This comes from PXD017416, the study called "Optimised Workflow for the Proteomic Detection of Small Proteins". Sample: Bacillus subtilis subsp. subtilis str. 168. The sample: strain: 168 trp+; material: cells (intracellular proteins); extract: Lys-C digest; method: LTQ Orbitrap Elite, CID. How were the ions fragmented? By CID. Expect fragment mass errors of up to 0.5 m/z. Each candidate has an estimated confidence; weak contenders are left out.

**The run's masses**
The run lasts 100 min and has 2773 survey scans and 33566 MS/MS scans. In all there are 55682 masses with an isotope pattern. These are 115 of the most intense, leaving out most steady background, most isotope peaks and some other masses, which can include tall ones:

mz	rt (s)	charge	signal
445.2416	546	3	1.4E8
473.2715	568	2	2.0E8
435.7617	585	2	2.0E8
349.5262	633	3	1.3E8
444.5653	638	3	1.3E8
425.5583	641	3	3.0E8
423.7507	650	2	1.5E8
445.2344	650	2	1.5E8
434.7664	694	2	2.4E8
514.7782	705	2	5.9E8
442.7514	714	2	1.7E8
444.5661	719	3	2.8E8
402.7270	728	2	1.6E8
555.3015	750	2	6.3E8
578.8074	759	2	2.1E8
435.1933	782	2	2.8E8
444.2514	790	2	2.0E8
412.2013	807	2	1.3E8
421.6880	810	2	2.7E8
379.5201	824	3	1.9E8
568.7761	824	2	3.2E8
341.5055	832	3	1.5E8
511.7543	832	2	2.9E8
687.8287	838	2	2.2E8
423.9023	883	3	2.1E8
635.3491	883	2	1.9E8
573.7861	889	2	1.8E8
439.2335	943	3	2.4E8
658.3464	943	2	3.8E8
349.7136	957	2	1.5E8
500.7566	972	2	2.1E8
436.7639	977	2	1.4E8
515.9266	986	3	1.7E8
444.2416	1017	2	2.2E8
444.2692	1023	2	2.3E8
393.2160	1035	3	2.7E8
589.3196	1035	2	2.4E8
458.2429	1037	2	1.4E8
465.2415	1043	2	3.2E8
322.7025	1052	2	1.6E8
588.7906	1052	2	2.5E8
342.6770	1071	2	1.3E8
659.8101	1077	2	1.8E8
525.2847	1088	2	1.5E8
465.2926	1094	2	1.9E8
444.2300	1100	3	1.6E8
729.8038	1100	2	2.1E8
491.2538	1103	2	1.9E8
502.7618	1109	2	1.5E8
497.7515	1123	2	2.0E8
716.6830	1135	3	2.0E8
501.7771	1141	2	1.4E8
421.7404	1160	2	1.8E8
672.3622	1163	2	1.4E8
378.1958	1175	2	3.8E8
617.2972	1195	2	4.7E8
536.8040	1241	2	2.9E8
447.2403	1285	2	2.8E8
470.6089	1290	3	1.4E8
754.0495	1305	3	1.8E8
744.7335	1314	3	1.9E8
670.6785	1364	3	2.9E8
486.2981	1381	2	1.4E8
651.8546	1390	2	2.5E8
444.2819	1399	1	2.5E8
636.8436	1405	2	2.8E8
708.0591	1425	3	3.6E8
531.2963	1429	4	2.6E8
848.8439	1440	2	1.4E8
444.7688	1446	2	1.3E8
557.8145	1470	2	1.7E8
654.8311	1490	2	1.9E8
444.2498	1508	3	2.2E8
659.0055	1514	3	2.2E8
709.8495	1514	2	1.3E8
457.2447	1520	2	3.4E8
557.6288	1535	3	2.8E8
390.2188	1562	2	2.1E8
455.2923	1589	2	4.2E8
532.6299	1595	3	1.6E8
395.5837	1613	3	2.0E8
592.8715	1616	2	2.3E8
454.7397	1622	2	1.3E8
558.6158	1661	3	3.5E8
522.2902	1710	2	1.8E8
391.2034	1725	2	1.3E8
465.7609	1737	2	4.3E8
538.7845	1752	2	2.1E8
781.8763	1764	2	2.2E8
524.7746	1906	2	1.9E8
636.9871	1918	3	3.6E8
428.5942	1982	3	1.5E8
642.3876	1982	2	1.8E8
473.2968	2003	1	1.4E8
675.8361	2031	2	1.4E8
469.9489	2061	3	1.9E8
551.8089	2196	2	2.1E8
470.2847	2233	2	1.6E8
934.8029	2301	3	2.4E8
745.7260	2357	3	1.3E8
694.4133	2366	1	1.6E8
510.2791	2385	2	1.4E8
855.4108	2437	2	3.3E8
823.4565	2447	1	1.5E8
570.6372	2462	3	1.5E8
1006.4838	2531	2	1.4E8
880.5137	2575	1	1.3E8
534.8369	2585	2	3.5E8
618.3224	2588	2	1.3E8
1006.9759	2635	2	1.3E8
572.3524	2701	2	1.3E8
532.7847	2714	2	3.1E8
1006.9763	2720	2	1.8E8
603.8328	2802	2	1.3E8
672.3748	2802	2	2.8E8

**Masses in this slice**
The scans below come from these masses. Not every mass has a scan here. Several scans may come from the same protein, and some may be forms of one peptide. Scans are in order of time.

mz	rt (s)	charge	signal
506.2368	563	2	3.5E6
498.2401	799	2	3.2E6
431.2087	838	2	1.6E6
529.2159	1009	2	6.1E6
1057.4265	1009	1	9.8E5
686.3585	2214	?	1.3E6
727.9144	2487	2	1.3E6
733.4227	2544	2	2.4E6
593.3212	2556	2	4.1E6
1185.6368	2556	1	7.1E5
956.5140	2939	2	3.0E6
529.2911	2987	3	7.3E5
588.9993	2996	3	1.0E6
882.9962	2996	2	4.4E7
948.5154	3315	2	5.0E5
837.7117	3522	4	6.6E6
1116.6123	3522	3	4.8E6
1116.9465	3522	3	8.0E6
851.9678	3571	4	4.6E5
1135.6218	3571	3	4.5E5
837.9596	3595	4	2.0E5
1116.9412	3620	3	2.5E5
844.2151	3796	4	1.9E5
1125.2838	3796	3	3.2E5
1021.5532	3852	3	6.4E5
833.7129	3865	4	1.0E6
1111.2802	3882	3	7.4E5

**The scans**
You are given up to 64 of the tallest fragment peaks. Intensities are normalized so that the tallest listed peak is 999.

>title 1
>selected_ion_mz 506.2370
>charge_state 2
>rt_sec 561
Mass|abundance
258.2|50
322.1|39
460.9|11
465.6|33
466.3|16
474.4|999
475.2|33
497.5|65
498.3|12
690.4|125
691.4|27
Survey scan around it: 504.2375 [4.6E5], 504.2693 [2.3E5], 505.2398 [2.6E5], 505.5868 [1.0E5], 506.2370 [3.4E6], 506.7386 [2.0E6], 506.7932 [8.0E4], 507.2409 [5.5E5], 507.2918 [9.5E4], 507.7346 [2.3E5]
Leading candidate: no reliable match

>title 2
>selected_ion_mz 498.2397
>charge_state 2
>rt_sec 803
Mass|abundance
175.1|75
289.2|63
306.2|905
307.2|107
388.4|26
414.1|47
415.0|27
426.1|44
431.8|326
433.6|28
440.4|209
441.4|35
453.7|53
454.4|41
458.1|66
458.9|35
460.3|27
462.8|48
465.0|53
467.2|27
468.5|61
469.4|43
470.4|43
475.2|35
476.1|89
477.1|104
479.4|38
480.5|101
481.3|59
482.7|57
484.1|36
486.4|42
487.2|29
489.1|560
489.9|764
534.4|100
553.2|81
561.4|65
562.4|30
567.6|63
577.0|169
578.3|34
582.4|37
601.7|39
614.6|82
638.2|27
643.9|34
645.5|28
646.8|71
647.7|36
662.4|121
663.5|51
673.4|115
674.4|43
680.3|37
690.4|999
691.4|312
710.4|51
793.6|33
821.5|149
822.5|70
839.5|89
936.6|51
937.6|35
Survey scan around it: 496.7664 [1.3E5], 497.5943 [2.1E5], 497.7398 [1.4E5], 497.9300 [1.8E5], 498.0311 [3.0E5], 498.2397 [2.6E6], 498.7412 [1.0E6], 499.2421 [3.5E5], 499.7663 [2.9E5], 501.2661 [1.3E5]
Leading candidate: REQFEMR (confidence 99%)
Ion assignments:
m/z 690.4: b5
m/z 306.2: y2
m/z 489.1: precursor-H2O^2
m/z 691.4: b5 isotope
m/z 821.5: b6
m/z 662.4: a5
m/z 673.4: b5-NH3
m/z 839.5: y6
m/z 175.1: y1
m/z 561.4: b4
m/z 289.2: y2-NH3
m/z 710.4: y5
m/z 674.4: b5-NH3 isotope
m/z 582.4: y4
m/z 562.4: b4 isotope

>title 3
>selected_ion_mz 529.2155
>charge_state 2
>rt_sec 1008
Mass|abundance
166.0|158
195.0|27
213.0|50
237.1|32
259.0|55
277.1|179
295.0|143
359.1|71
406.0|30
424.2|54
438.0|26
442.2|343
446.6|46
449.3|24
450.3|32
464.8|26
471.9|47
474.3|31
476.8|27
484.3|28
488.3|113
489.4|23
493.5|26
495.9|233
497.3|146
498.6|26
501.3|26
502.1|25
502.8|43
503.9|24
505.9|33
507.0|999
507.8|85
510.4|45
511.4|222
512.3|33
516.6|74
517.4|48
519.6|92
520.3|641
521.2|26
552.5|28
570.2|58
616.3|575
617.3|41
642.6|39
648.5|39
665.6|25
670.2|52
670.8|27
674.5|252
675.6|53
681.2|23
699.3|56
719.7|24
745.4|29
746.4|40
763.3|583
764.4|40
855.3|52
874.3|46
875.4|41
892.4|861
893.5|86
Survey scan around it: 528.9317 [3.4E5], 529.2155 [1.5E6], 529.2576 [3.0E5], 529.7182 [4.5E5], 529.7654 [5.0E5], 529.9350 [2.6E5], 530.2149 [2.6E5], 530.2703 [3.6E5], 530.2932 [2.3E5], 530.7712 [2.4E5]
Leading candidate: DSREQFEM[+15.9949] (confidence 99%)
Ion assignments:
m/z 892.4: b7
m/z 520.3: precursor-H2O^2
m/z 763.3: b6
m/z 616.3: b5
m/z 442.2: y3
m/z 277.1: y2-H2O
m/z 166.0: y1
m/z 295.0: y2
m/z 488.3: b4
m/z 893.5: b7 isotope
m/z 359.1: b3
m/z 570.2: y4
m/z 699.3: y5
m/z 424.2: y3-H2O
m/z 855.3: y6
m/z 874.3: b7-H2O
m/z 617.3: b5 isotope
m/z 764.4: b6 isotope
m/z 746.4: b6-NH3
m/z 745.4: b6-H2O
m/z 681.2: y5-H2O
m/z 489.4: b4 isotope

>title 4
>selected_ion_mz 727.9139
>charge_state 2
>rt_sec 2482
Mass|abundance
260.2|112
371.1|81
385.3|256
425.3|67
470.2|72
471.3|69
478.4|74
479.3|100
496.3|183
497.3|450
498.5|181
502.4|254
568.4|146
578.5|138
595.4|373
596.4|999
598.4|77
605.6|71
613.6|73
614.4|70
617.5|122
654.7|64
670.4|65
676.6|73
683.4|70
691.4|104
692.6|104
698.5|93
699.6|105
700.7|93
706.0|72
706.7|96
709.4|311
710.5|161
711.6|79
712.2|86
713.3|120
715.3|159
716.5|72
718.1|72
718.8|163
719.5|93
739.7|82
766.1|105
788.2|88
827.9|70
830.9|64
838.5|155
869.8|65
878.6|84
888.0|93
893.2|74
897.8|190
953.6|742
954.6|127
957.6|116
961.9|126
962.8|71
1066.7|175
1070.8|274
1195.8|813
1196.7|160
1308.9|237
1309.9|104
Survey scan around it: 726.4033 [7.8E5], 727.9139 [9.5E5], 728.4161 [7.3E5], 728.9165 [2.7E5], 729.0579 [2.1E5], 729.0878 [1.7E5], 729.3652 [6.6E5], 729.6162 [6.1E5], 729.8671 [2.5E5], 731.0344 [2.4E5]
Leading candidate: RLDLPSGVDIEIK (confidence 99%)
Ion assignments:
m/z 1195.8: b11
m/z 953.6: b9
m/z 595.4: b5
m/z 1070.8: y10
m/z 385.3: b3
m/z 502.4: y4
m/z 1308.9: b12
m/z 1066.7: b10
m/z 1196.7: b11 isotope
m/z 838.5: b8
m/z 578.5: b5-NH3
m/z 954.6: b9 isotope
m/z 617.5: y5
m/z 957.6: y9
m/z 260.2: y2
m/z 1309.9: b12 isotope
m/z 479.3: y9^2
m/z 698.5: y6-H2O
m/z 739.7: b7
m/z 598.4: b11^2

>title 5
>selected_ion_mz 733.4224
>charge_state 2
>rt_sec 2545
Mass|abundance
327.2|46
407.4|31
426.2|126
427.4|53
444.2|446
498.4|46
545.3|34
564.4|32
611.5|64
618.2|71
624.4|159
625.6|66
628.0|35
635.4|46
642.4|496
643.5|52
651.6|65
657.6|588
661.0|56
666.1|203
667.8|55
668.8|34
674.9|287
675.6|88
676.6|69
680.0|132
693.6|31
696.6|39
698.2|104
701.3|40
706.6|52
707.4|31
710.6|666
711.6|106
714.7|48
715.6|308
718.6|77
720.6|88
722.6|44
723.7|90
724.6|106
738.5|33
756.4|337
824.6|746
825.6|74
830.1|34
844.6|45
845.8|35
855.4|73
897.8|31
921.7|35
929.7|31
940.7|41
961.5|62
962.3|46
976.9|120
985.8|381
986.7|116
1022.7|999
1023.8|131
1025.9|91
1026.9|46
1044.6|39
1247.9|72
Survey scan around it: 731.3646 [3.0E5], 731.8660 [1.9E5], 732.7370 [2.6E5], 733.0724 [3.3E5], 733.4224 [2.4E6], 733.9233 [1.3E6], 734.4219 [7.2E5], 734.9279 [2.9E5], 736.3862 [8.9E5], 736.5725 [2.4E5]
Leading candidate: RLIDIVNPTPQTV (confidence 99%)
Ion assignments:
m/z 1022.7: b9
m/z 824.6: b7
m/z 710.6: b6
m/z 642.4: y6
m/z 444.2: y4
m/z 756.4: y7
m/z 674.9: b12^2
m/z 666.1: b12-H2O^2
m/z 624.4: y6-H2O or b11^2
m/z 1023.8: b9 isotope
m/z 426.2: y4-H2O
m/z 711.6: b6 isotope
m/z 724.6: precursor-H2O^2
m/z 825.6: b7 isotope
m/z 855.4: y8
m/z 1247.9: b11
m/z 611.5: b5
m/z 643.5: y6 isotope
m/z 498.4: b4
m/z 921.7: b8
m/z 545.3: y5
m/z 738.5: y7-H2O

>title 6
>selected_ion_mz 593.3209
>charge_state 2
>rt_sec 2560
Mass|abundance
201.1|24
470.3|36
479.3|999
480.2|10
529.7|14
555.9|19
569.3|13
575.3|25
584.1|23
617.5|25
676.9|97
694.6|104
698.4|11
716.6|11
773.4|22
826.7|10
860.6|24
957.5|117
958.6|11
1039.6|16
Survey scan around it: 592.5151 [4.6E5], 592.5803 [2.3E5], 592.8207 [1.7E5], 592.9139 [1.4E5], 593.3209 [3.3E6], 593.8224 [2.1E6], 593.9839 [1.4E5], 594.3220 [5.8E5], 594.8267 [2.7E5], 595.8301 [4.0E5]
Relative to scan 4, the neutral mass is about 269.19 Da lighter. The peaks in common include that scan's y5, y9 and y9^2. Shifted by that mass: scan 4's b7 to 470.3 (b5 here), b8 to 569.3 (b6 here), b12 to 1039.6 (b10 here).
Leading candidate: DLPSGVDIEIK (confidence 99%)
Ion assignments:
m/z 479.3: y9^2
m/z 957.5: y9
m/z 470.3: b5
m/z 617.5: y5
m/z 860.6: y8
m/z 201.1: a2
m/z 773.4: y7
m/z 1039.6: b10
m/z 569.3: b6
m/z 958.6: y9 isotope

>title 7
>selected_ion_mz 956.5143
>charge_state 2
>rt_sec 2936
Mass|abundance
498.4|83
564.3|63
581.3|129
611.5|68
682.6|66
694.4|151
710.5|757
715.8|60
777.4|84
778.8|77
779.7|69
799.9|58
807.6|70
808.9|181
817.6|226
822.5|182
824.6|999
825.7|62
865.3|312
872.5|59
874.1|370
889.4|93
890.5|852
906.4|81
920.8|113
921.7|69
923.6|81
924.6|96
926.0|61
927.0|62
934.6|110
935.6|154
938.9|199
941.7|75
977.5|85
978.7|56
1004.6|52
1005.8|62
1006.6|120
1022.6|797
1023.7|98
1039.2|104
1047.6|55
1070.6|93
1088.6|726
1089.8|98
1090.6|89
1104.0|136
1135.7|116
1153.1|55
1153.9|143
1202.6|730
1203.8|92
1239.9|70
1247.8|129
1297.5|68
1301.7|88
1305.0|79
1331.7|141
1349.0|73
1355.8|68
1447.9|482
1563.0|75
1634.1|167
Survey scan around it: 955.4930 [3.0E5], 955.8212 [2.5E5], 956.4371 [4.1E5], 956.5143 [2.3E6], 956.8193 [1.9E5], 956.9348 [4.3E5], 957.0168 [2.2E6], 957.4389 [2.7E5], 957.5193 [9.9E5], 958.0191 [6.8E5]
Relative to scan 5, this peptide measures about 446.18 Da heavier. Recurring here: scan 5's b4, b5, b6, b7, b9 and b11. Moved by the same mass: that scan's y4 to 890.5 (y8 here), y6 to 1088.6 (y10 here), y7 to 1202.6 (y11 here), y8 to 1301.7 (y12 here).
Leading candidate: RLIDIVNPTPQTVDALM[+15.9949] (confidence 99%)
Ion assignments:
m/z 824.6: b7
m/z 890.5: y8
m/z 1022.6: b9
m/z 710.5: b6
m/z 1202.6: y11
m/z 1088.6: y10
m/z 1447.9: b13
m/z 874.1: b16^2
m/z 817.6: b15^2
m/z 1634.1: b15
m/z 1331.7: b12-NH3
m/z 1247.8: b11
m/z 1023.7: b9 isotope
m/z 1070.6: y10-H2O
m/z 1203.8: y11 isotope
m/z 1301.7: y12
m/z 498.4: b4
m/z 1563.0: b14
m/z 1349.0: b12
m/z 807.6: b7-NH3
m/z 611.5: b5
m/z 682.6: a6
m/z 564.3: y5
m/z 825.7: b7 isotope
m/z 1005.8: b9-NH3
m/z 872.5: y8-H2O
m/z 1004.6: b9-H2O

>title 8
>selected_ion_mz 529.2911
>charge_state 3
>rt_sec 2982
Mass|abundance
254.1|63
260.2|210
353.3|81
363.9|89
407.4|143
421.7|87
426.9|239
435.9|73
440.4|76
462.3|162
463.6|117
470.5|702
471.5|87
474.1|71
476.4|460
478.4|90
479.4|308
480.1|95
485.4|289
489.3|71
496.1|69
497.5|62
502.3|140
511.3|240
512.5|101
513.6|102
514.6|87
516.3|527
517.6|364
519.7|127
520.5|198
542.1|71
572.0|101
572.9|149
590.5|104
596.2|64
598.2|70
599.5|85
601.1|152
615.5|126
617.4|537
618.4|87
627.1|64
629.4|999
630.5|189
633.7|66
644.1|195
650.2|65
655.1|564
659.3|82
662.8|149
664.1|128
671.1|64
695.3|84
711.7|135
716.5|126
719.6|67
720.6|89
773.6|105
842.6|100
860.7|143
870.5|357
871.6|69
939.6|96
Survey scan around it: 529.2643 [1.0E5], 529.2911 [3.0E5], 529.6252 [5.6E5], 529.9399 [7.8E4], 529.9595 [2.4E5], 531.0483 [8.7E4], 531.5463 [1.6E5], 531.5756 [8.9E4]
Against scan 4, this peptide measures about 131.04 Da heavier. Recurring here: scan 4's y4, y5 and y9^2. Moved by the same mass, divided by the ion's charge: that scan's b3 to 516.3 (b4 here), b7 to 870.5 (b8 here), b11^2 to 664.1 (b12^2 here).
Leading candidate: MRLDLPSGVDIEIK (confidence 99%)
Ion assignments:
m/z 629.4: b5
m/z 470.5: y9-H2O^2
m/z 655.1: b12-H2O^2
m/z 617.4: y5
m/z 516.3: b4
m/z 476.4: b9-H2O^2
m/z 870.5: b8
m/z 479.4: y9^2
m/z 485.4: b9^2 or y4-NH3
m/z 426.9: b8-H2O^2
m/z 260.2: y2 or a2
m/z 630.5: b5 isotope
m/z 407.4: b7^2
m/z 502.3: y4
m/z 664.1: b12^2
m/z 716.5: y6
m/z 773.6: y7
m/z 590.5: b11-H2O^2
m/z 363.9: b6^2
m/z 720.6: b13^2
m/z 618.4: y5 isotope
m/z 599.5: b11^2 or y5-H2O
m/z 435.9: b8^2
m/z 871.6: b8 isotope
m/z 650.2: y12^2

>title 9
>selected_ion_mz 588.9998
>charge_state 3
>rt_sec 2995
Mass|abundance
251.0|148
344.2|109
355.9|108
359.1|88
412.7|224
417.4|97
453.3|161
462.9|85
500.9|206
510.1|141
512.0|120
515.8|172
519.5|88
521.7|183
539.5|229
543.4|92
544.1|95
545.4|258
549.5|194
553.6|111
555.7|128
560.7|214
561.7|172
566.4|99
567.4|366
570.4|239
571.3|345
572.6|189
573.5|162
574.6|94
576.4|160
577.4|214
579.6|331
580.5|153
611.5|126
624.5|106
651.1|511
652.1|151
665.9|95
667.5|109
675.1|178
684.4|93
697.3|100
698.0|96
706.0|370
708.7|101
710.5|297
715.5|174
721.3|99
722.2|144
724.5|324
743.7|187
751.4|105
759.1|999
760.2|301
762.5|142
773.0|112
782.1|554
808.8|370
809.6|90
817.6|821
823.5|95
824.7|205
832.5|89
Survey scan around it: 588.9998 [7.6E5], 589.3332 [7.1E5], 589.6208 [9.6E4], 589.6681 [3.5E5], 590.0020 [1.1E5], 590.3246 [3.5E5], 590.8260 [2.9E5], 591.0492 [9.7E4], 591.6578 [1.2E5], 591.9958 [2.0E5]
Relative to scan 5, the neutral mass is about 299.15 Da heavier. Recurring here: that scan's b5, b6, b7 and b12^2. Moved by the same mass: scan 5's y4 to 743.7 (y7 here).
Leading candidate: RLIDIVNPTPQTVDAL (confidence 99%)
Ion assignments:
m/z 817.6: b15^2
m/z 782.1: b14^2
m/z 808.8: b15-H2O^2
m/z 724.5: b13^2
m/z 710.5: b6
m/z 560.7: b10^2
m/z 824.7: b7
m/z 743.7: y7
m/z 675.1: b12^2
m/z 611.5: b5
m/z 512.0: b9^2
m/z 355.9: b6^2
m/z 624.5: b11^2
m/z 417.4: y4

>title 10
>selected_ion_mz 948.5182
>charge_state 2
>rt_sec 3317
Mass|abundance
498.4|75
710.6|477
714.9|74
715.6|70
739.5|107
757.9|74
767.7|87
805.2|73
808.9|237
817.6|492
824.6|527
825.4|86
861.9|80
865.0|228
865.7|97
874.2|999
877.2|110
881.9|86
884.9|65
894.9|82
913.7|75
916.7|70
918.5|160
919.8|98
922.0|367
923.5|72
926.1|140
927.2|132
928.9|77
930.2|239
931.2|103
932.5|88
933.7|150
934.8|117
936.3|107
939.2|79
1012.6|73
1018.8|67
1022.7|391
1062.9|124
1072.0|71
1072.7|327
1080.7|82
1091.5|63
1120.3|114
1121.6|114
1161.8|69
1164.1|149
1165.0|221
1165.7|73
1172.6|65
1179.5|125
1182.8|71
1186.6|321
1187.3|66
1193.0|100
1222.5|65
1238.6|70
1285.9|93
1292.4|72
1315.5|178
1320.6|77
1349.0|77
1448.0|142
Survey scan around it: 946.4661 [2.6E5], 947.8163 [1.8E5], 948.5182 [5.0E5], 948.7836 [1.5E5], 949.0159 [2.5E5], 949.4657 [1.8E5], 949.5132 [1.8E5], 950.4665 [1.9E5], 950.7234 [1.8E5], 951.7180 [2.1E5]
Against scan 7, this peptide measures about 15.99 Da lighter. The peaks in common include that scan's b4, b6, b7, b9, b12, b13 and b15^2. Shifted by that mass: scan 7's y10 to 1072.7, y11 to 1186.6, y12 to 1285.9.
Leading candidate: RLIDIVNPTPQTVDALM (confidence 99%)
Ion assignments:
m/z 874.2: b16^2 or y8
m/z 824.6: b7
m/z 817.6: b15^2
m/z 710.6: b6
m/z 1022.7: b9
m/z 922.0: b8
m/z 1072.7: y10
m/z 1186.6: y11
m/z 1448.0: b13
m/z 1285.9: y12
m/z 825.4: b7 isotope
m/z 1349.0: b12
m/z 498.4: b4

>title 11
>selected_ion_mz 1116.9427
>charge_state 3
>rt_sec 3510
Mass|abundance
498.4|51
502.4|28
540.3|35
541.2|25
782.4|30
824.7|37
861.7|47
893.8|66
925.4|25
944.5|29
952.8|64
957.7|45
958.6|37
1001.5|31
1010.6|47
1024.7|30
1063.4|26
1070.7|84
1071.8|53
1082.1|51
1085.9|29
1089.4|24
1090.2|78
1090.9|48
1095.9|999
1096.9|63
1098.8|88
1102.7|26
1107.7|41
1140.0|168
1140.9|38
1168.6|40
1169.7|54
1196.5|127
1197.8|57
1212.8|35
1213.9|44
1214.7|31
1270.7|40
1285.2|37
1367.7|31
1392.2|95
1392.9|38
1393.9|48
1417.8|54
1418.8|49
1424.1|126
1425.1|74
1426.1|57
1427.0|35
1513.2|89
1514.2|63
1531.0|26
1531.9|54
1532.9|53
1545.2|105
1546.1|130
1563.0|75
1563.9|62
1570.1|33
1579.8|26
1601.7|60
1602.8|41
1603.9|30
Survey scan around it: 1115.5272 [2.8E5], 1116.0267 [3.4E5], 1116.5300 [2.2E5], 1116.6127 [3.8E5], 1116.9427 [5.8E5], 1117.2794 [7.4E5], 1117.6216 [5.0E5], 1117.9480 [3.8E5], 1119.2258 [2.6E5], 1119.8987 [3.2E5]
Leading candidate: RLIDIVNPTPQ[+0.9840]TVDALM[+15.9949]RLDLPSGVDIEIK (confidence 45%); or RLIDIVN[+0.9840]PTPQTVDALM[+15.9949]RLDLPSGVDIEIK (confidence 5%)
The doubt is over which residue is modified.
Ion assignments (best match):
m/z 1140.0: b20^2
m/z 1196.5: b21^2
m/z 1424.1: b26^2
m/z 1545.2: b28^2
m/z 1070.7: y10
m/z 1071.8: y10 isotope
m/z 498.4: b4
m/z 957.7: y9
m/z 502.4: y4
m/z 1102.7: b10-NH3

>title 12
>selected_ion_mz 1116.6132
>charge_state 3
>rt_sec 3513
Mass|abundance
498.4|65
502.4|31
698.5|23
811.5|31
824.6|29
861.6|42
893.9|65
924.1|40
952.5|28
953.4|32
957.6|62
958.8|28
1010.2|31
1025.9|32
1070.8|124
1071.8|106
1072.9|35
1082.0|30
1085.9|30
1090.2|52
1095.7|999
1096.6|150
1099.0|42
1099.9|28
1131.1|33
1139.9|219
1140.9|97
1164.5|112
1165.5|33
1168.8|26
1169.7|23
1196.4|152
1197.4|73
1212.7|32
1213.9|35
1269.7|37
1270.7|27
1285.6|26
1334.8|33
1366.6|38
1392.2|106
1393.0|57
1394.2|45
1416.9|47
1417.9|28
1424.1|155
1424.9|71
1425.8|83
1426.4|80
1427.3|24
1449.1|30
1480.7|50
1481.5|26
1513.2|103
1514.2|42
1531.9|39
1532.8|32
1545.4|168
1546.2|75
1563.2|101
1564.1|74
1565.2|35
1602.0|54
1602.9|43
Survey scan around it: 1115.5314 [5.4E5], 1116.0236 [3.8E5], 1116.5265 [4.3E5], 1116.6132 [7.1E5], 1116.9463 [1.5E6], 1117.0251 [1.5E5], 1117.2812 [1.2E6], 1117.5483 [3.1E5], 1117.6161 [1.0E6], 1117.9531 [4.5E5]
Compared with scan 7, the neutral mass is about 1435.80 Da heavier. Recurring here: that scan's b4, b7 and b14.
Leading candidate: RLIDIVNPTPQTVDALM[+15.9949]RLDLPSGVDIEIK (confidence 90%)
Ion assignments:
m/z 1139.9: b20^2
m/z 1424.1: b26^2
m/z 1196.4: b21^2
m/z 1070.8: y10
m/z 1071.8: y10 isotope
m/z 1563.2: b14
m/z 1425.8: y26^2
m/z 1564.1: b14 isotope
m/z 498.4: b4
m/z 957.6: y9
m/z 1602.0: y14
m/z 1602.9: y14 isotope
m/z 1366.6: b25^2
m/z 1025.9: b18^2
m/z 502.4: y4
m/z 824.6: b7
m/z 1168.8: y11-NH3
m/z 1169.7: y11-NH3 isotope
m/z 698.5: y6-H2O

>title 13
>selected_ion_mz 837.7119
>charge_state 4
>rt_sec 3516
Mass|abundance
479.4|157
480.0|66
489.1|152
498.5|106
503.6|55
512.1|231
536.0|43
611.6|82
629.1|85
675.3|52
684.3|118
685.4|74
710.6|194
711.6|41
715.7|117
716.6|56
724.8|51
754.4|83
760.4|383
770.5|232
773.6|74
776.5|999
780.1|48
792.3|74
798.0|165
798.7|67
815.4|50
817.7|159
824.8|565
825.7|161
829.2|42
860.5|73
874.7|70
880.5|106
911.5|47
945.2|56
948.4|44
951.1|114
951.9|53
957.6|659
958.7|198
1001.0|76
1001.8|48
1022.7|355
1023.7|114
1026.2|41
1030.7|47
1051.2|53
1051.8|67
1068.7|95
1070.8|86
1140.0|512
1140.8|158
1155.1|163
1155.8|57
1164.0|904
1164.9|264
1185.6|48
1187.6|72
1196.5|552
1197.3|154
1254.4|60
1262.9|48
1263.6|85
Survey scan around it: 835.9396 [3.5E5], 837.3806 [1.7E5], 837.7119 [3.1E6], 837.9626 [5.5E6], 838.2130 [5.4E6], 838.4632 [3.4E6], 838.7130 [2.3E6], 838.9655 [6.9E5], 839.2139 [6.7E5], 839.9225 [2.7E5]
Same neutral mass as scan 12, at another charge and at about the same time. Shared peaks include scan 12's b4, b7, b20^2, b21^2, y9 and y10.
Leading candidate: RLIDIVNPTPQTVDALM[+15.9949]RLDLPSGVDIEIK (confidence 99%)
Ion assignments:
m/z 776.5: y21^3
m/z 1164.0: y21^2
m/z 957.6: y9
m/z 824.8: b7
m/z 1196.5: b21^2
m/z 1140.0: b20^2
m/z 760.4: b20^3
m/z 1022.7: b9
m/z 512.1: b9^2
m/z 958.7: y9 isotope
m/z 710.6: b6
m/z 798.0: b21^3
m/z 825.7: b7 isotope
m/z 817.7: b15^2
m/z 479.4: y9^2
m/z 684.3: b18^3
m/z 1023.7: b9 isotope
m/z 951.1: y17^2 or y26^3
m/z 498.5: b4
m/z 880.5: y24^3
m/z 1070.8: y10
m/z 611.6: b5
m/z 773.6: y7
m/z 860.5: y8
m/z 1051.2: y19^2
m/z 1262.9: y23^2
m/z 1185.6: y11
m/z 536.0: y10^2
m/z 711.6: b6 isotope

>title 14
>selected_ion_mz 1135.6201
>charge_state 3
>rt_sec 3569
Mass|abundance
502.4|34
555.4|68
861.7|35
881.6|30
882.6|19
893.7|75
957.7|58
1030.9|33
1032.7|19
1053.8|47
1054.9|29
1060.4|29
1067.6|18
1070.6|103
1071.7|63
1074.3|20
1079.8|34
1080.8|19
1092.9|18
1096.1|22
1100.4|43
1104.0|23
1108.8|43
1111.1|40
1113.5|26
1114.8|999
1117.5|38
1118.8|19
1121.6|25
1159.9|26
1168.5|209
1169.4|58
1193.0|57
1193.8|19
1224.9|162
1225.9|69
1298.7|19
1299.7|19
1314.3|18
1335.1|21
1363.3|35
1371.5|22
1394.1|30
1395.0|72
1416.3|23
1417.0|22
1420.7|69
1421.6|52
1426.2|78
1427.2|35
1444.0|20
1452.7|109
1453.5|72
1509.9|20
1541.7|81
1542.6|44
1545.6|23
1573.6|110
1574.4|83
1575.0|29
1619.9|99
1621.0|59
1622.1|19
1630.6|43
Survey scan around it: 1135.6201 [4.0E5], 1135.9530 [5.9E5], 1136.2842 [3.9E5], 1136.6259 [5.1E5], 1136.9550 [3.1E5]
Leading candidate: [+57.0215]-RLIDIVNPTPQTVDALM[+15.9949]RLDLPSGVDIEIK (confidence 25%); or RLID[+57.0215]IVNPTPQTVDALM[+15.9949]RLDLPSGVDIEIK (confidence 10%)
The doubt is over which residue is modified.
Ion assignments (best match):
m/z 1114.8: y20^2
m/z 1168.5: b20^2
m/z 1224.9: b21^2
m/z 1573.6: b28^2
m/z 1452.7: b26^2
m/z 1070.6: y10
m/z 1619.9: b14
m/z 1395.0: b25^2
m/z 555.4: b4
m/z 1071.7: y10 isotope
m/z 1621.0: b14 isotope
m/z 957.7: y9
m/z 502.4: y4
m/z 1079.8: b9
m/z 881.6: b7
m/z 1080.8: b9 isotope
m/z 882.6: b7 isotope
m/z 1298.7: y12
m/z 1299.7: y12 isotope

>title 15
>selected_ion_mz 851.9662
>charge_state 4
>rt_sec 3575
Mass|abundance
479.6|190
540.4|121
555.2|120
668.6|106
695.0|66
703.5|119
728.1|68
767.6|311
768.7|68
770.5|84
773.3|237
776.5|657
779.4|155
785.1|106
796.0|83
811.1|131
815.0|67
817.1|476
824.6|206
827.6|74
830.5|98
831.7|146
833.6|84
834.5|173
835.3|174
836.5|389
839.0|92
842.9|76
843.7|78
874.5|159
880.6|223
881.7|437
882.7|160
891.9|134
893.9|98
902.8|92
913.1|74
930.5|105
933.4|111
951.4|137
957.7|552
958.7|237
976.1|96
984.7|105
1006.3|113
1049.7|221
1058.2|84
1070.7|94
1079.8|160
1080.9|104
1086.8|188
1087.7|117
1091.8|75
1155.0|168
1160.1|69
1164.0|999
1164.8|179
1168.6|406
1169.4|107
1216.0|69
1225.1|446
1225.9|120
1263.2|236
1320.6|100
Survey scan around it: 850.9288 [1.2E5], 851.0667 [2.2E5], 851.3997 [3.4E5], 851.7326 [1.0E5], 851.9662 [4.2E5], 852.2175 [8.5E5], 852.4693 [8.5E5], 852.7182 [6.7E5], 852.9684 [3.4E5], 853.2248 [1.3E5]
Compared with scan 13, this peptide measures about 57.02 Da heavier. Shared peaks include that scan's y9, y9^2, y10, y21^2 and y21^3. Shifted by that mass, divided by the ion's charge: that scan's b5 to 668.6, b6 to 767.6, b7 to 881.7, b9 to 1079.8, b9^2 to 540.4.
Leading candidate: [+57.0215]-RLIDIVNPTPQTVDALM[+15.9949]RLDLPSGVDIEIK (confidence 65%); or RLID[+57.0215]IVNPTPQTVDALM[+15.9949]RLDLPSGVDIEIK (confidence 10%)
The doubt is over which residue is modified.
Ion assignments (best match):
m/z 1164.0: y21^2
m/z 776.5: y21^3
m/z 957.7: y9
m/z 817.1: b21^3
m/z 1225.1: b21^2
m/z 881.7: b7
m/z 1168.6: b20^2
m/z 767.6: b6
m/z 958.7: y9 isotope
m/z 479.6: y9^2
m/z 1079.8: b9
m/z 882.7: b7 isotope
m/z 779.4: b20^3
m/z 540.4: b9^2
m/z 703.5: b18^3 or b12^2
m/z 668.6: b5
m/z 930.5: b25^3
m/z 1080.9: b9 isotope
m/z 893.9: y16^2 or b16-H2O^2
m/z 976.1: b17^2
m/z 1070.7: y10
m/z 902.8: b16^2
m/z 843.7: y8-NH3
m/z 1216.0: b21-H2O^2
m/z 728.1: y13^2
m/z 768.7: b6 isotope

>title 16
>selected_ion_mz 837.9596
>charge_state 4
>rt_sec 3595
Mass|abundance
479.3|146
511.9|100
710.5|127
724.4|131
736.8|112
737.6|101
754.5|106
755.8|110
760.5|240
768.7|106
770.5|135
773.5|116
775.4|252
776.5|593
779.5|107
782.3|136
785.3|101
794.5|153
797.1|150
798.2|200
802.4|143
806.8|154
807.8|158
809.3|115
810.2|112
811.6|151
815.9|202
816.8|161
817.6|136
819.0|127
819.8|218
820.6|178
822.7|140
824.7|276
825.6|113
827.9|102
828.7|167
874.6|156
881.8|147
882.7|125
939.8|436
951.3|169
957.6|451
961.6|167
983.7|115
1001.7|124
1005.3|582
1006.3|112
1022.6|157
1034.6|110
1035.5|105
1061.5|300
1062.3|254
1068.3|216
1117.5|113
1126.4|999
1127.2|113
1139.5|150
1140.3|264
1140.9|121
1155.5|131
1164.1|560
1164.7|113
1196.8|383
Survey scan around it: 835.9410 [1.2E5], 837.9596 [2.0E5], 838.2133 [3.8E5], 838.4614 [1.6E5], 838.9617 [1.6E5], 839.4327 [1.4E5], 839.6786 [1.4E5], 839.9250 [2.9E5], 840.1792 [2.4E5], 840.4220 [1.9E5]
Leading candidate: RLIDIVNPTPQTVDALM[+15.9949]R[+0.9840]LDLPSGVDIEIK (confidence 35%); or RLIDIVNPTPQ[+0.9840]TVDALM[+15.9949]RLDLPSGVDIEIK (confidence 30%); or RLIDIVNPTPQTVDALM[+15.9949]RLDLPSGVDIEIK with an M+1 precursor (confidence 15%)
Ion assignments (best match):
m/z 776.5: y21^3
m/z 1164.1: y21^2
m/z 957.6: y9
m/z 1196.8: b21^2
m/z 824.7: b7
m/z 1140.3: b20^2
m/z 1022.6: b9
m/z 724.4: b13^2
m/z 710.5: b6
m/z 773.5: y7
m/z 825.6: b7 isotope
m/z 511.9: b9^2

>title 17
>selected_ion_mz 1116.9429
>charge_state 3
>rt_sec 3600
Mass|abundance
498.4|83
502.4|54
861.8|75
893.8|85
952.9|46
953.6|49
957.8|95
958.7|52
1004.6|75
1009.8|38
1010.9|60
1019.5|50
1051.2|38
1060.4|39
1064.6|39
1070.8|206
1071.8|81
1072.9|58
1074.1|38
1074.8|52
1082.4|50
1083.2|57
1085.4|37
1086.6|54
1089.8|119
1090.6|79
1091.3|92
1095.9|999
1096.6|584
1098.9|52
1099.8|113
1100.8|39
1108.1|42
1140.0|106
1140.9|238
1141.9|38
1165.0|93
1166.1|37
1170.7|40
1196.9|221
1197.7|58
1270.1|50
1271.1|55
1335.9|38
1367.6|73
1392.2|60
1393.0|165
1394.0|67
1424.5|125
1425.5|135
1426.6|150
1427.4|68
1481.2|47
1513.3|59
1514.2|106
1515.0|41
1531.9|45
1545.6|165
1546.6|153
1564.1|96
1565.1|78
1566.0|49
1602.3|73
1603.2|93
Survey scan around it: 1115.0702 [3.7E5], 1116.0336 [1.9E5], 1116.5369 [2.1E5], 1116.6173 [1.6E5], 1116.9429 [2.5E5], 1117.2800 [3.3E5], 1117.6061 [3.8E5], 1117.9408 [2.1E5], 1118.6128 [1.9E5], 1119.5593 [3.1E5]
Leading candidate: RLIDIVNPTPQ[+0.9840]TVDALM[+15.9949]RLDLPSGVDIEIK (confidence 30%); or RLIDIVN[+0.9840]PTPQTVDALM[+15.9949]RLDLPSGVDIEIK (confidence 5%)
The doubt is over which residue is modified.
Ion assignments (best match):
m/z 1196.9: b21^2
m/z 1070.8: y10
m/z 1545.6: b28^2
m/z 1426.6: y26^2
m/z 1424.5: b26^2
m/z 1140.0: b20^2
m/z 1564.1: b14
m/z 957.8: y9
m/z 893.8: y16^2
m/z 498.4: b4
m/z 1071.8: y10 isotope
m/z 1565.1: b14 isotope
m/z 502.4: y4
m/z 958.7: y9 isotope
m/z 1481.2: b27^2
m/z 1051.2: y19^2

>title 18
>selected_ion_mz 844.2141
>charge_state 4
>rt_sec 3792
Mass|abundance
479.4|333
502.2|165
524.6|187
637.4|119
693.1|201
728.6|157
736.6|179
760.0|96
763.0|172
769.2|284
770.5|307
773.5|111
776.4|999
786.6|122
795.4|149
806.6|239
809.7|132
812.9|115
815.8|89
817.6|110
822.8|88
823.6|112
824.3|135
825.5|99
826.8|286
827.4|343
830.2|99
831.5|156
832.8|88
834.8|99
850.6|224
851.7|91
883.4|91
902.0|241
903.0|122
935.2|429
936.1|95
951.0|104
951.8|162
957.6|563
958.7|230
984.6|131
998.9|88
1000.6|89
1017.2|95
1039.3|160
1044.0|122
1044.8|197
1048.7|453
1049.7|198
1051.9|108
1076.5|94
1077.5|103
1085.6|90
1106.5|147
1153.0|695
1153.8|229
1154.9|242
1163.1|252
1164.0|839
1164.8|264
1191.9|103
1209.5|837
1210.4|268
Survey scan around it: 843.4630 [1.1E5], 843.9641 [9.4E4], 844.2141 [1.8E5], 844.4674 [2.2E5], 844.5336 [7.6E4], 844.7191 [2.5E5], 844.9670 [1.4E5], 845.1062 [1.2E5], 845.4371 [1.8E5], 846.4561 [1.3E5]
Against scan 13, this peptide measures about 26.01 Da heavier. Recurring here: scan 13's y7, y9, y9^2, y21^2 and y21^3. Moved by the same mass, divided by the ion's charge: scan 13's b6 to 736.6, b7 to 850.6, b9 to 1048.7, b20^2 to 1153.0, b21^2 to 1209.5.
Leading candidate: [+26.0157]-RLIDIVNPTPQTVDALM[+15.9949]RLDLPSGVDIEIK (confidence 80%)
Ion assignments:
m/z 776.4: y21^3
m/z 1164.0: y21^2
m/z 1209.5: b21^2
m/z 1153.0: b20^2
m/z 957.6: y9
m/z 1048.7: b9
m/z 479.4: y9^2
m/z 958.7: y9 isotope
m/z 850.6: b7
m/z 1049.7: b9 isotope
m/z 736.6: b6
m/z 502.2: y4
m/z 637.4: b5 or b11^2
m/z 773.5: y7
m/z 951.0: y17^2 or y26^3
m/z 851.7: b7 isotope
m/z 1000.6: y18^2

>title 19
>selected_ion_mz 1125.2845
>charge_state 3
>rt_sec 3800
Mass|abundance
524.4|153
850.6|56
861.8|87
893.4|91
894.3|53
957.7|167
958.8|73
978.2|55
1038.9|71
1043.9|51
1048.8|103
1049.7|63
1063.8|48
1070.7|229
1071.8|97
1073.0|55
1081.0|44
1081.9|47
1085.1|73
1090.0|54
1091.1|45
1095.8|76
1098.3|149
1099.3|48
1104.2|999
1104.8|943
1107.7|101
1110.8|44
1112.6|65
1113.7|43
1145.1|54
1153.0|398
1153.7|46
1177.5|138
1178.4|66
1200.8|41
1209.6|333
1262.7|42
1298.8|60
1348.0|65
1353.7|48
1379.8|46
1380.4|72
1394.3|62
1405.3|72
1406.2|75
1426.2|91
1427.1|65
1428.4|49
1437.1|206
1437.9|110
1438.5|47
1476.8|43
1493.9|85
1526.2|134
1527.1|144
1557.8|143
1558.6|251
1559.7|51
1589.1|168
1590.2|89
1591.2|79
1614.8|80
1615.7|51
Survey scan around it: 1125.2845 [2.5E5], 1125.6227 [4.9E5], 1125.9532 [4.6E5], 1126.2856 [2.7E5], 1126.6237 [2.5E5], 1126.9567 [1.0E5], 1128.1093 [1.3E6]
Leading candidate: [+26.0157]-RLIDIVNPTPQTVDALM[+15.9949]RLDLPSGVDIEIK (confidence 30%)
Ion assignments:
m/z 1153.0: b20^2
m/z 1209.6: b21^2
m/z 1070.7: y10
m/z 1437.1: b26^2
m/z 1589.1: b14
m/z 957.7: y9
m/z 524.4: b4
m/z 1557.8: b28^2
m/z 1437.9: y13-NH3
m/z 1048.8: b9
m/z 1071.8: y10 isotope
m/z 1426.2: y26^2
m/z 893.4: y16^2
m/z 1590.2: b14 isotope
m/z 1614.8: b29^2
m/z 958.8: y9 isotope
m/z 1038.9: b18^2
m/z 1049.7: b9 isotope
m/z 1298.8: y12
m/z 850.6: b7
m/z 1262.7: y23^2

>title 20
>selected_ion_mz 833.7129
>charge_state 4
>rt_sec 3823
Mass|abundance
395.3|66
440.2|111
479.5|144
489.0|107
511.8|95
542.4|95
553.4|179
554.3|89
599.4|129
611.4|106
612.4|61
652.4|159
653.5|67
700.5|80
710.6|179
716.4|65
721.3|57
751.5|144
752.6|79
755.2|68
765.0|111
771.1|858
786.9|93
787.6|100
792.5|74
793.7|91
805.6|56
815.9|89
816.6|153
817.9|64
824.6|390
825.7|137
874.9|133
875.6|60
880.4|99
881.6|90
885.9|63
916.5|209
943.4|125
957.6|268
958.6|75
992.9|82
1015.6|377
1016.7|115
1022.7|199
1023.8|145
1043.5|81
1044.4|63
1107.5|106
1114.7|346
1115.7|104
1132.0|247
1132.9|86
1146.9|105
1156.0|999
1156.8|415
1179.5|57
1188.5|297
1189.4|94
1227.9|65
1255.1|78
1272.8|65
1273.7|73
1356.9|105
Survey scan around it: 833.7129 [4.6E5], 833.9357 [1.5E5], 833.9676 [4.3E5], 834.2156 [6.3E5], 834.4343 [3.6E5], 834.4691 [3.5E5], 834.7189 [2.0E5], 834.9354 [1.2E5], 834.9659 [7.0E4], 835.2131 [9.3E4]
Compared with scan 12, this peptide measures about 16.00 Da lighter. The peaks in common include that scan's b7 and y9. Shifted by that mass, divided by the ion's charge: scan 12's b20^2 to 1132.0, b21^2 to 1188.5.
Leading candidate: RLIDIVNPTPQTVDALMRLDLPSGVDIEIK (confidence 90%)
Ion assignments:
m/z 1156.0: y21^2
m/z 771.1: y21^3
m/z 824.6: b7
m/z 1188.5: b21^2
m/z 957.6: y9
m/z 1132.0: b20^2
m/z 1022.7: b9
m/z 710.6: b6
m/z 1023.8: b9 isotope
m/z 479.5: y9^2
m/z 825.7: b7 isotope
m/z 599.4: y5-H2O
m/z 943.4: y17^2
m/z 611.4: b5
m/z 1107.5: y20^2
m/z 1146.9: y21-H2O^2
m/z 793.7: y14^2
m/z 992.9: y18^2
m/z 1043.5: y19^2
m/z 1255.1: y23^2
m/z 958.6: y9 isotope
m/z 716.4: y6
m/z 1227.9: b22-H2O^2
m/z 817.9: b15^2
m/z 885.9: y16^2
m/z 1179.5: b21-H2O^2

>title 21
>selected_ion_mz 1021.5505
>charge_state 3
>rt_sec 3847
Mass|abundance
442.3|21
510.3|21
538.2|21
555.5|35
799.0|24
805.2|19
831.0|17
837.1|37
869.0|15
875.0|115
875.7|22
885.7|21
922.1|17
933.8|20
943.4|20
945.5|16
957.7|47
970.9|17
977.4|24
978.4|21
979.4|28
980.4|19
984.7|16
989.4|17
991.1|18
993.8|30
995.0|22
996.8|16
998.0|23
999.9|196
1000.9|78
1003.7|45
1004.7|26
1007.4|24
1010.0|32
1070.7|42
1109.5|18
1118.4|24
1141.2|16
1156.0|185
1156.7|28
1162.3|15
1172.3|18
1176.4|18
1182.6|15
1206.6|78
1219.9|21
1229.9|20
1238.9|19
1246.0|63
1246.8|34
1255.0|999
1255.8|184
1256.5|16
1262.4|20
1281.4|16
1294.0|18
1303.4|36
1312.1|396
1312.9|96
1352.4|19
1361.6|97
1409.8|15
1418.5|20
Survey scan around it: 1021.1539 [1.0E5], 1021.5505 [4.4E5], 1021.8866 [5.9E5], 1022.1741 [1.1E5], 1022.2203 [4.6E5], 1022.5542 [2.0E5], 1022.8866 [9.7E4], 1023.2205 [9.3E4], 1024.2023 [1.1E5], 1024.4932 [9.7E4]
Against scan 20, this peptide measures about 269.19 Da lighter. Shared peaks include scan 20's y9, y16^2, y17^2, y21^2 and y23^2. Moved by the same mass: scan 20's b7 to 555.5 (b5 here).
Leading candidate: IDIVNPTPQTVDALMRLDLPSGVDIEIK (confidence 90%)
Ion assignments:
m/z 1255.0: y23^2
m/z 1312.1: y24^2
m/z 1156.0: y21^2
m/z 875.0: y24^3
m/z 1361.6: y25^2
m/z 957.7: y9
m/z 1070.7: y10
m/z 555.5: b5
m/z 885.7: y16^2
m/z 943.4: y17^2

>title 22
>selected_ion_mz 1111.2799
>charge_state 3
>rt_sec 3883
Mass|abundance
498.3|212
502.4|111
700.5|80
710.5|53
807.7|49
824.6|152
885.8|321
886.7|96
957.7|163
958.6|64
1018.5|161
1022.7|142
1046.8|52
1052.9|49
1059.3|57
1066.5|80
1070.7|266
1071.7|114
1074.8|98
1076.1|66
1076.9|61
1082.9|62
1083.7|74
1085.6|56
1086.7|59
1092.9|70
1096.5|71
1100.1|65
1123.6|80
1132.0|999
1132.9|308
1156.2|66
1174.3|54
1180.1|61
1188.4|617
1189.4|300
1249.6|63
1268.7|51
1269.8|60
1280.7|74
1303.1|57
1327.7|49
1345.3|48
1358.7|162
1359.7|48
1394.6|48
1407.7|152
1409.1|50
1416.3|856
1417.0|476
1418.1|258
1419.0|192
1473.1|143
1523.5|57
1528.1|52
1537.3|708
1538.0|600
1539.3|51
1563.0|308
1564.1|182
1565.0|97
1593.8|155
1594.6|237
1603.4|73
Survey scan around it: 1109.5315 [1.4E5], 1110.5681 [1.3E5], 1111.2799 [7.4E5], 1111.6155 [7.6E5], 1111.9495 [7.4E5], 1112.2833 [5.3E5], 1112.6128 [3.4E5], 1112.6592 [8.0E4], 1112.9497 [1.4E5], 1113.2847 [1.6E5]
The same neutral mass as scan 20, in a different charge state. The peaks in common include scan 20's b6, b7, b9, b20^2, b21^2, y9 and y16^2.
Leading candidate: RLIDIVNPTPQTVDALMRLDLPSGVDIEIK (confidence 90%)
Ion assignments:
m/z 1132.0: b20^2
m/z 1537.3: b28^2
m/z 1188.4: b21^2
m/z 885.8: y16^2
m/z 1563.0: b14
m/z 1070.7: y10
m/z 498.3: b4
m/z 1564.1: b14 isotope
m/z 957.7: y9
m/z 1358.7: b25^2
m/z 1593.8: b29^2
m/z 824.6: b7
m/z 1022.7: b9
m/z 1071.7: y10 isotope
m/z 502.4: y4
m/z 958.6: y9 isotope
m/z 710.5: b6
m/z 1528.1: b28-H2O^2
m/z 807.7: b7-NH3

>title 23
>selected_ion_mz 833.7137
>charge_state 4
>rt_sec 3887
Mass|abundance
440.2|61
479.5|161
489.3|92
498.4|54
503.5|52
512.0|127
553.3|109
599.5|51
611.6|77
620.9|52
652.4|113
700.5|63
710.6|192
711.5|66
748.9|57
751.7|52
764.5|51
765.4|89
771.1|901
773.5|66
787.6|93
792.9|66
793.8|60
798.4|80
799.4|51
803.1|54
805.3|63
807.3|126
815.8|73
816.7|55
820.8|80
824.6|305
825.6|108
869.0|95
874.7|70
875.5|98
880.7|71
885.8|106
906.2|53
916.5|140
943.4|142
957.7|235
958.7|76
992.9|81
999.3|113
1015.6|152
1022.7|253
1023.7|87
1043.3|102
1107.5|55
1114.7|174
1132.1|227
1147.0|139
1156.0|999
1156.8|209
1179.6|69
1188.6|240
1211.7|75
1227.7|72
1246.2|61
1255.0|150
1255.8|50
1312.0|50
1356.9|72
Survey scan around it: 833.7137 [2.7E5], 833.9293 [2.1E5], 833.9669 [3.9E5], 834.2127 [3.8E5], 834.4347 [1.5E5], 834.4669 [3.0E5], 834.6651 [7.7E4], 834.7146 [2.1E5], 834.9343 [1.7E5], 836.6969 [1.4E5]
The same precursor as scan 20. Recurring here: that scan's y16^2, y17^2, y18^2, y19^2, y20^2, y21^2, y21^3 and y23^2.
Leading candidate: RLIDIVNPTPQTVDALMRLDLPSGVDIEIK (confidence 90%)
Ion assignments:
m/z 1156.0: y21^2
m/z 771.1: y21^3
m/z 824.6: b7
m/z 1022.7: b9
m/z 1188.6: b21^2
m/z 957.7: y9
m/z 710.6: b6
m/z 479.5: y9^2
m/z 1255.0: y23^2
m/z 943.4: y17^2
m/z 512.0: b9^2
m/z 825.6: b7 isotope
m/z 885.8: y16^2
m/z 1043.3: y19^2
m/z 1023.7: b9 isotope
m/z 992.9: y18^2
m/z 611.6: b5
m/z 958.7: y9 isotope
m/z 773.5: y7
m/z 711.5: b6 isotope
m/z 1107.5: y20^2
m/z 498.4: b4
m/z 599.5: y5-H2O
m/z 1312.0: y24^2

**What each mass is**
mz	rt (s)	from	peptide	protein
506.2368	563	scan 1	unassigned	-
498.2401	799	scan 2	REQFEMR	rpsJ
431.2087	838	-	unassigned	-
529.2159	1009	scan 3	DSREQFEM[+15.9949]	rpsJ
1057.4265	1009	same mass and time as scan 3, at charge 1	DSREQFEM[+15.9949]	rpsJ
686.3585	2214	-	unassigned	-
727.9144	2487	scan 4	RLDLPSGVDIEIK	rpsJ
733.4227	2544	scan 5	RLIDIVNPTPQTV	rpsJ
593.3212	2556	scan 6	DLPSGVDIEIK	rpsJ
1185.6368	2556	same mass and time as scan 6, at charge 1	DLPSGVDIEIK	rpsJ
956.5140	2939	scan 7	RLIDIVNPTPQTVDALM[+15.9949]	rpsJ
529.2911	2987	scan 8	MRLDLPSGVDIEIK	rpsJ
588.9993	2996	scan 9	RLIDIVNPTPQTVDAL	rpsJ
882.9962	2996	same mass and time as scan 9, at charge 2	RLIDIVNPTPQTVDAL	rpsJ
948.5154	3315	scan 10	RLIDIVNPTPQTVDALM	rpsJ
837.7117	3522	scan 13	RLIDIVNPTPQTVDALM[+15.9949]RLDLPSGVDIEIK	rpsJ
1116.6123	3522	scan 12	RLIDIVNPTPQTVDALM[+15.9949]RLDLPSGVDIEIK	rpsJ
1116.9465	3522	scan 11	RLIDIVNPTPQ[+0.9840]TVDALM[+15.9949]RLDLPSGVDIEIK (only a guess)	rpsJ, if the peptide is right
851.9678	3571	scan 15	[+57.0215]-RLIDIVNPTPQTVDALM[+15.9949]RLDLPSGVDIEIK (uncertain)	rpsJ, if the peptide is right
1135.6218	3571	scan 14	[+57.0215]-RLIDIVNPTPQTVDALM[+15.9949]RLDLPSGVDIEIK (only a guess)	rpsJ, if the peptide is right
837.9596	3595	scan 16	RLIDIVNPTPQTVDALM[+15.9949]R[+0.9840]LDLPSGVDIEIK (only a guess)	rpsJ, if the peptide is right
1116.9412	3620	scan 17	RLIDIVNPTPQ[+0.9840]TVDALM[+15.9949]RLDLPSGVDIEIK (only a guess)	rpsJ, if the peptide is right
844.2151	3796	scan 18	[+26.0157]-RLIDIVNPTPQTVDALM[+15.9949]RLDLPSGVDIEIK (uncertain)	rpsJ, if the peptide is right
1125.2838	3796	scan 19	[+26.0157]-RLIDIVNPTPQTVDALM[+15.9949]RLDLPSGVDIEIK (only a guess)	rpsJ, if the peptide is right
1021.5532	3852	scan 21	IDIVNPTPQTVDALMRLDLPSGVDIEIK	rpsJ
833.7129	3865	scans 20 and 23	RLIDIVNPTPQTVDALMRLDLPSGVDIEIK	rpsJ
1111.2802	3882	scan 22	RLIDIVNPTPQTVDALMRLDLPSGVDIEIK	rpsJ

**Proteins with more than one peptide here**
- Scans 2, 3, 4, 5, 6, 7, 8, 9, 10, 12, 13, 20, 21, 22 and 23: 10 peptides of Small ribosomal subunit protein uS10 (rpsJ, P21471). These scans cover residues 60-68 and 72-101 of its 102 residues. Scans 11, 14, 15, 16, 17, 18 and 19 may belong here too.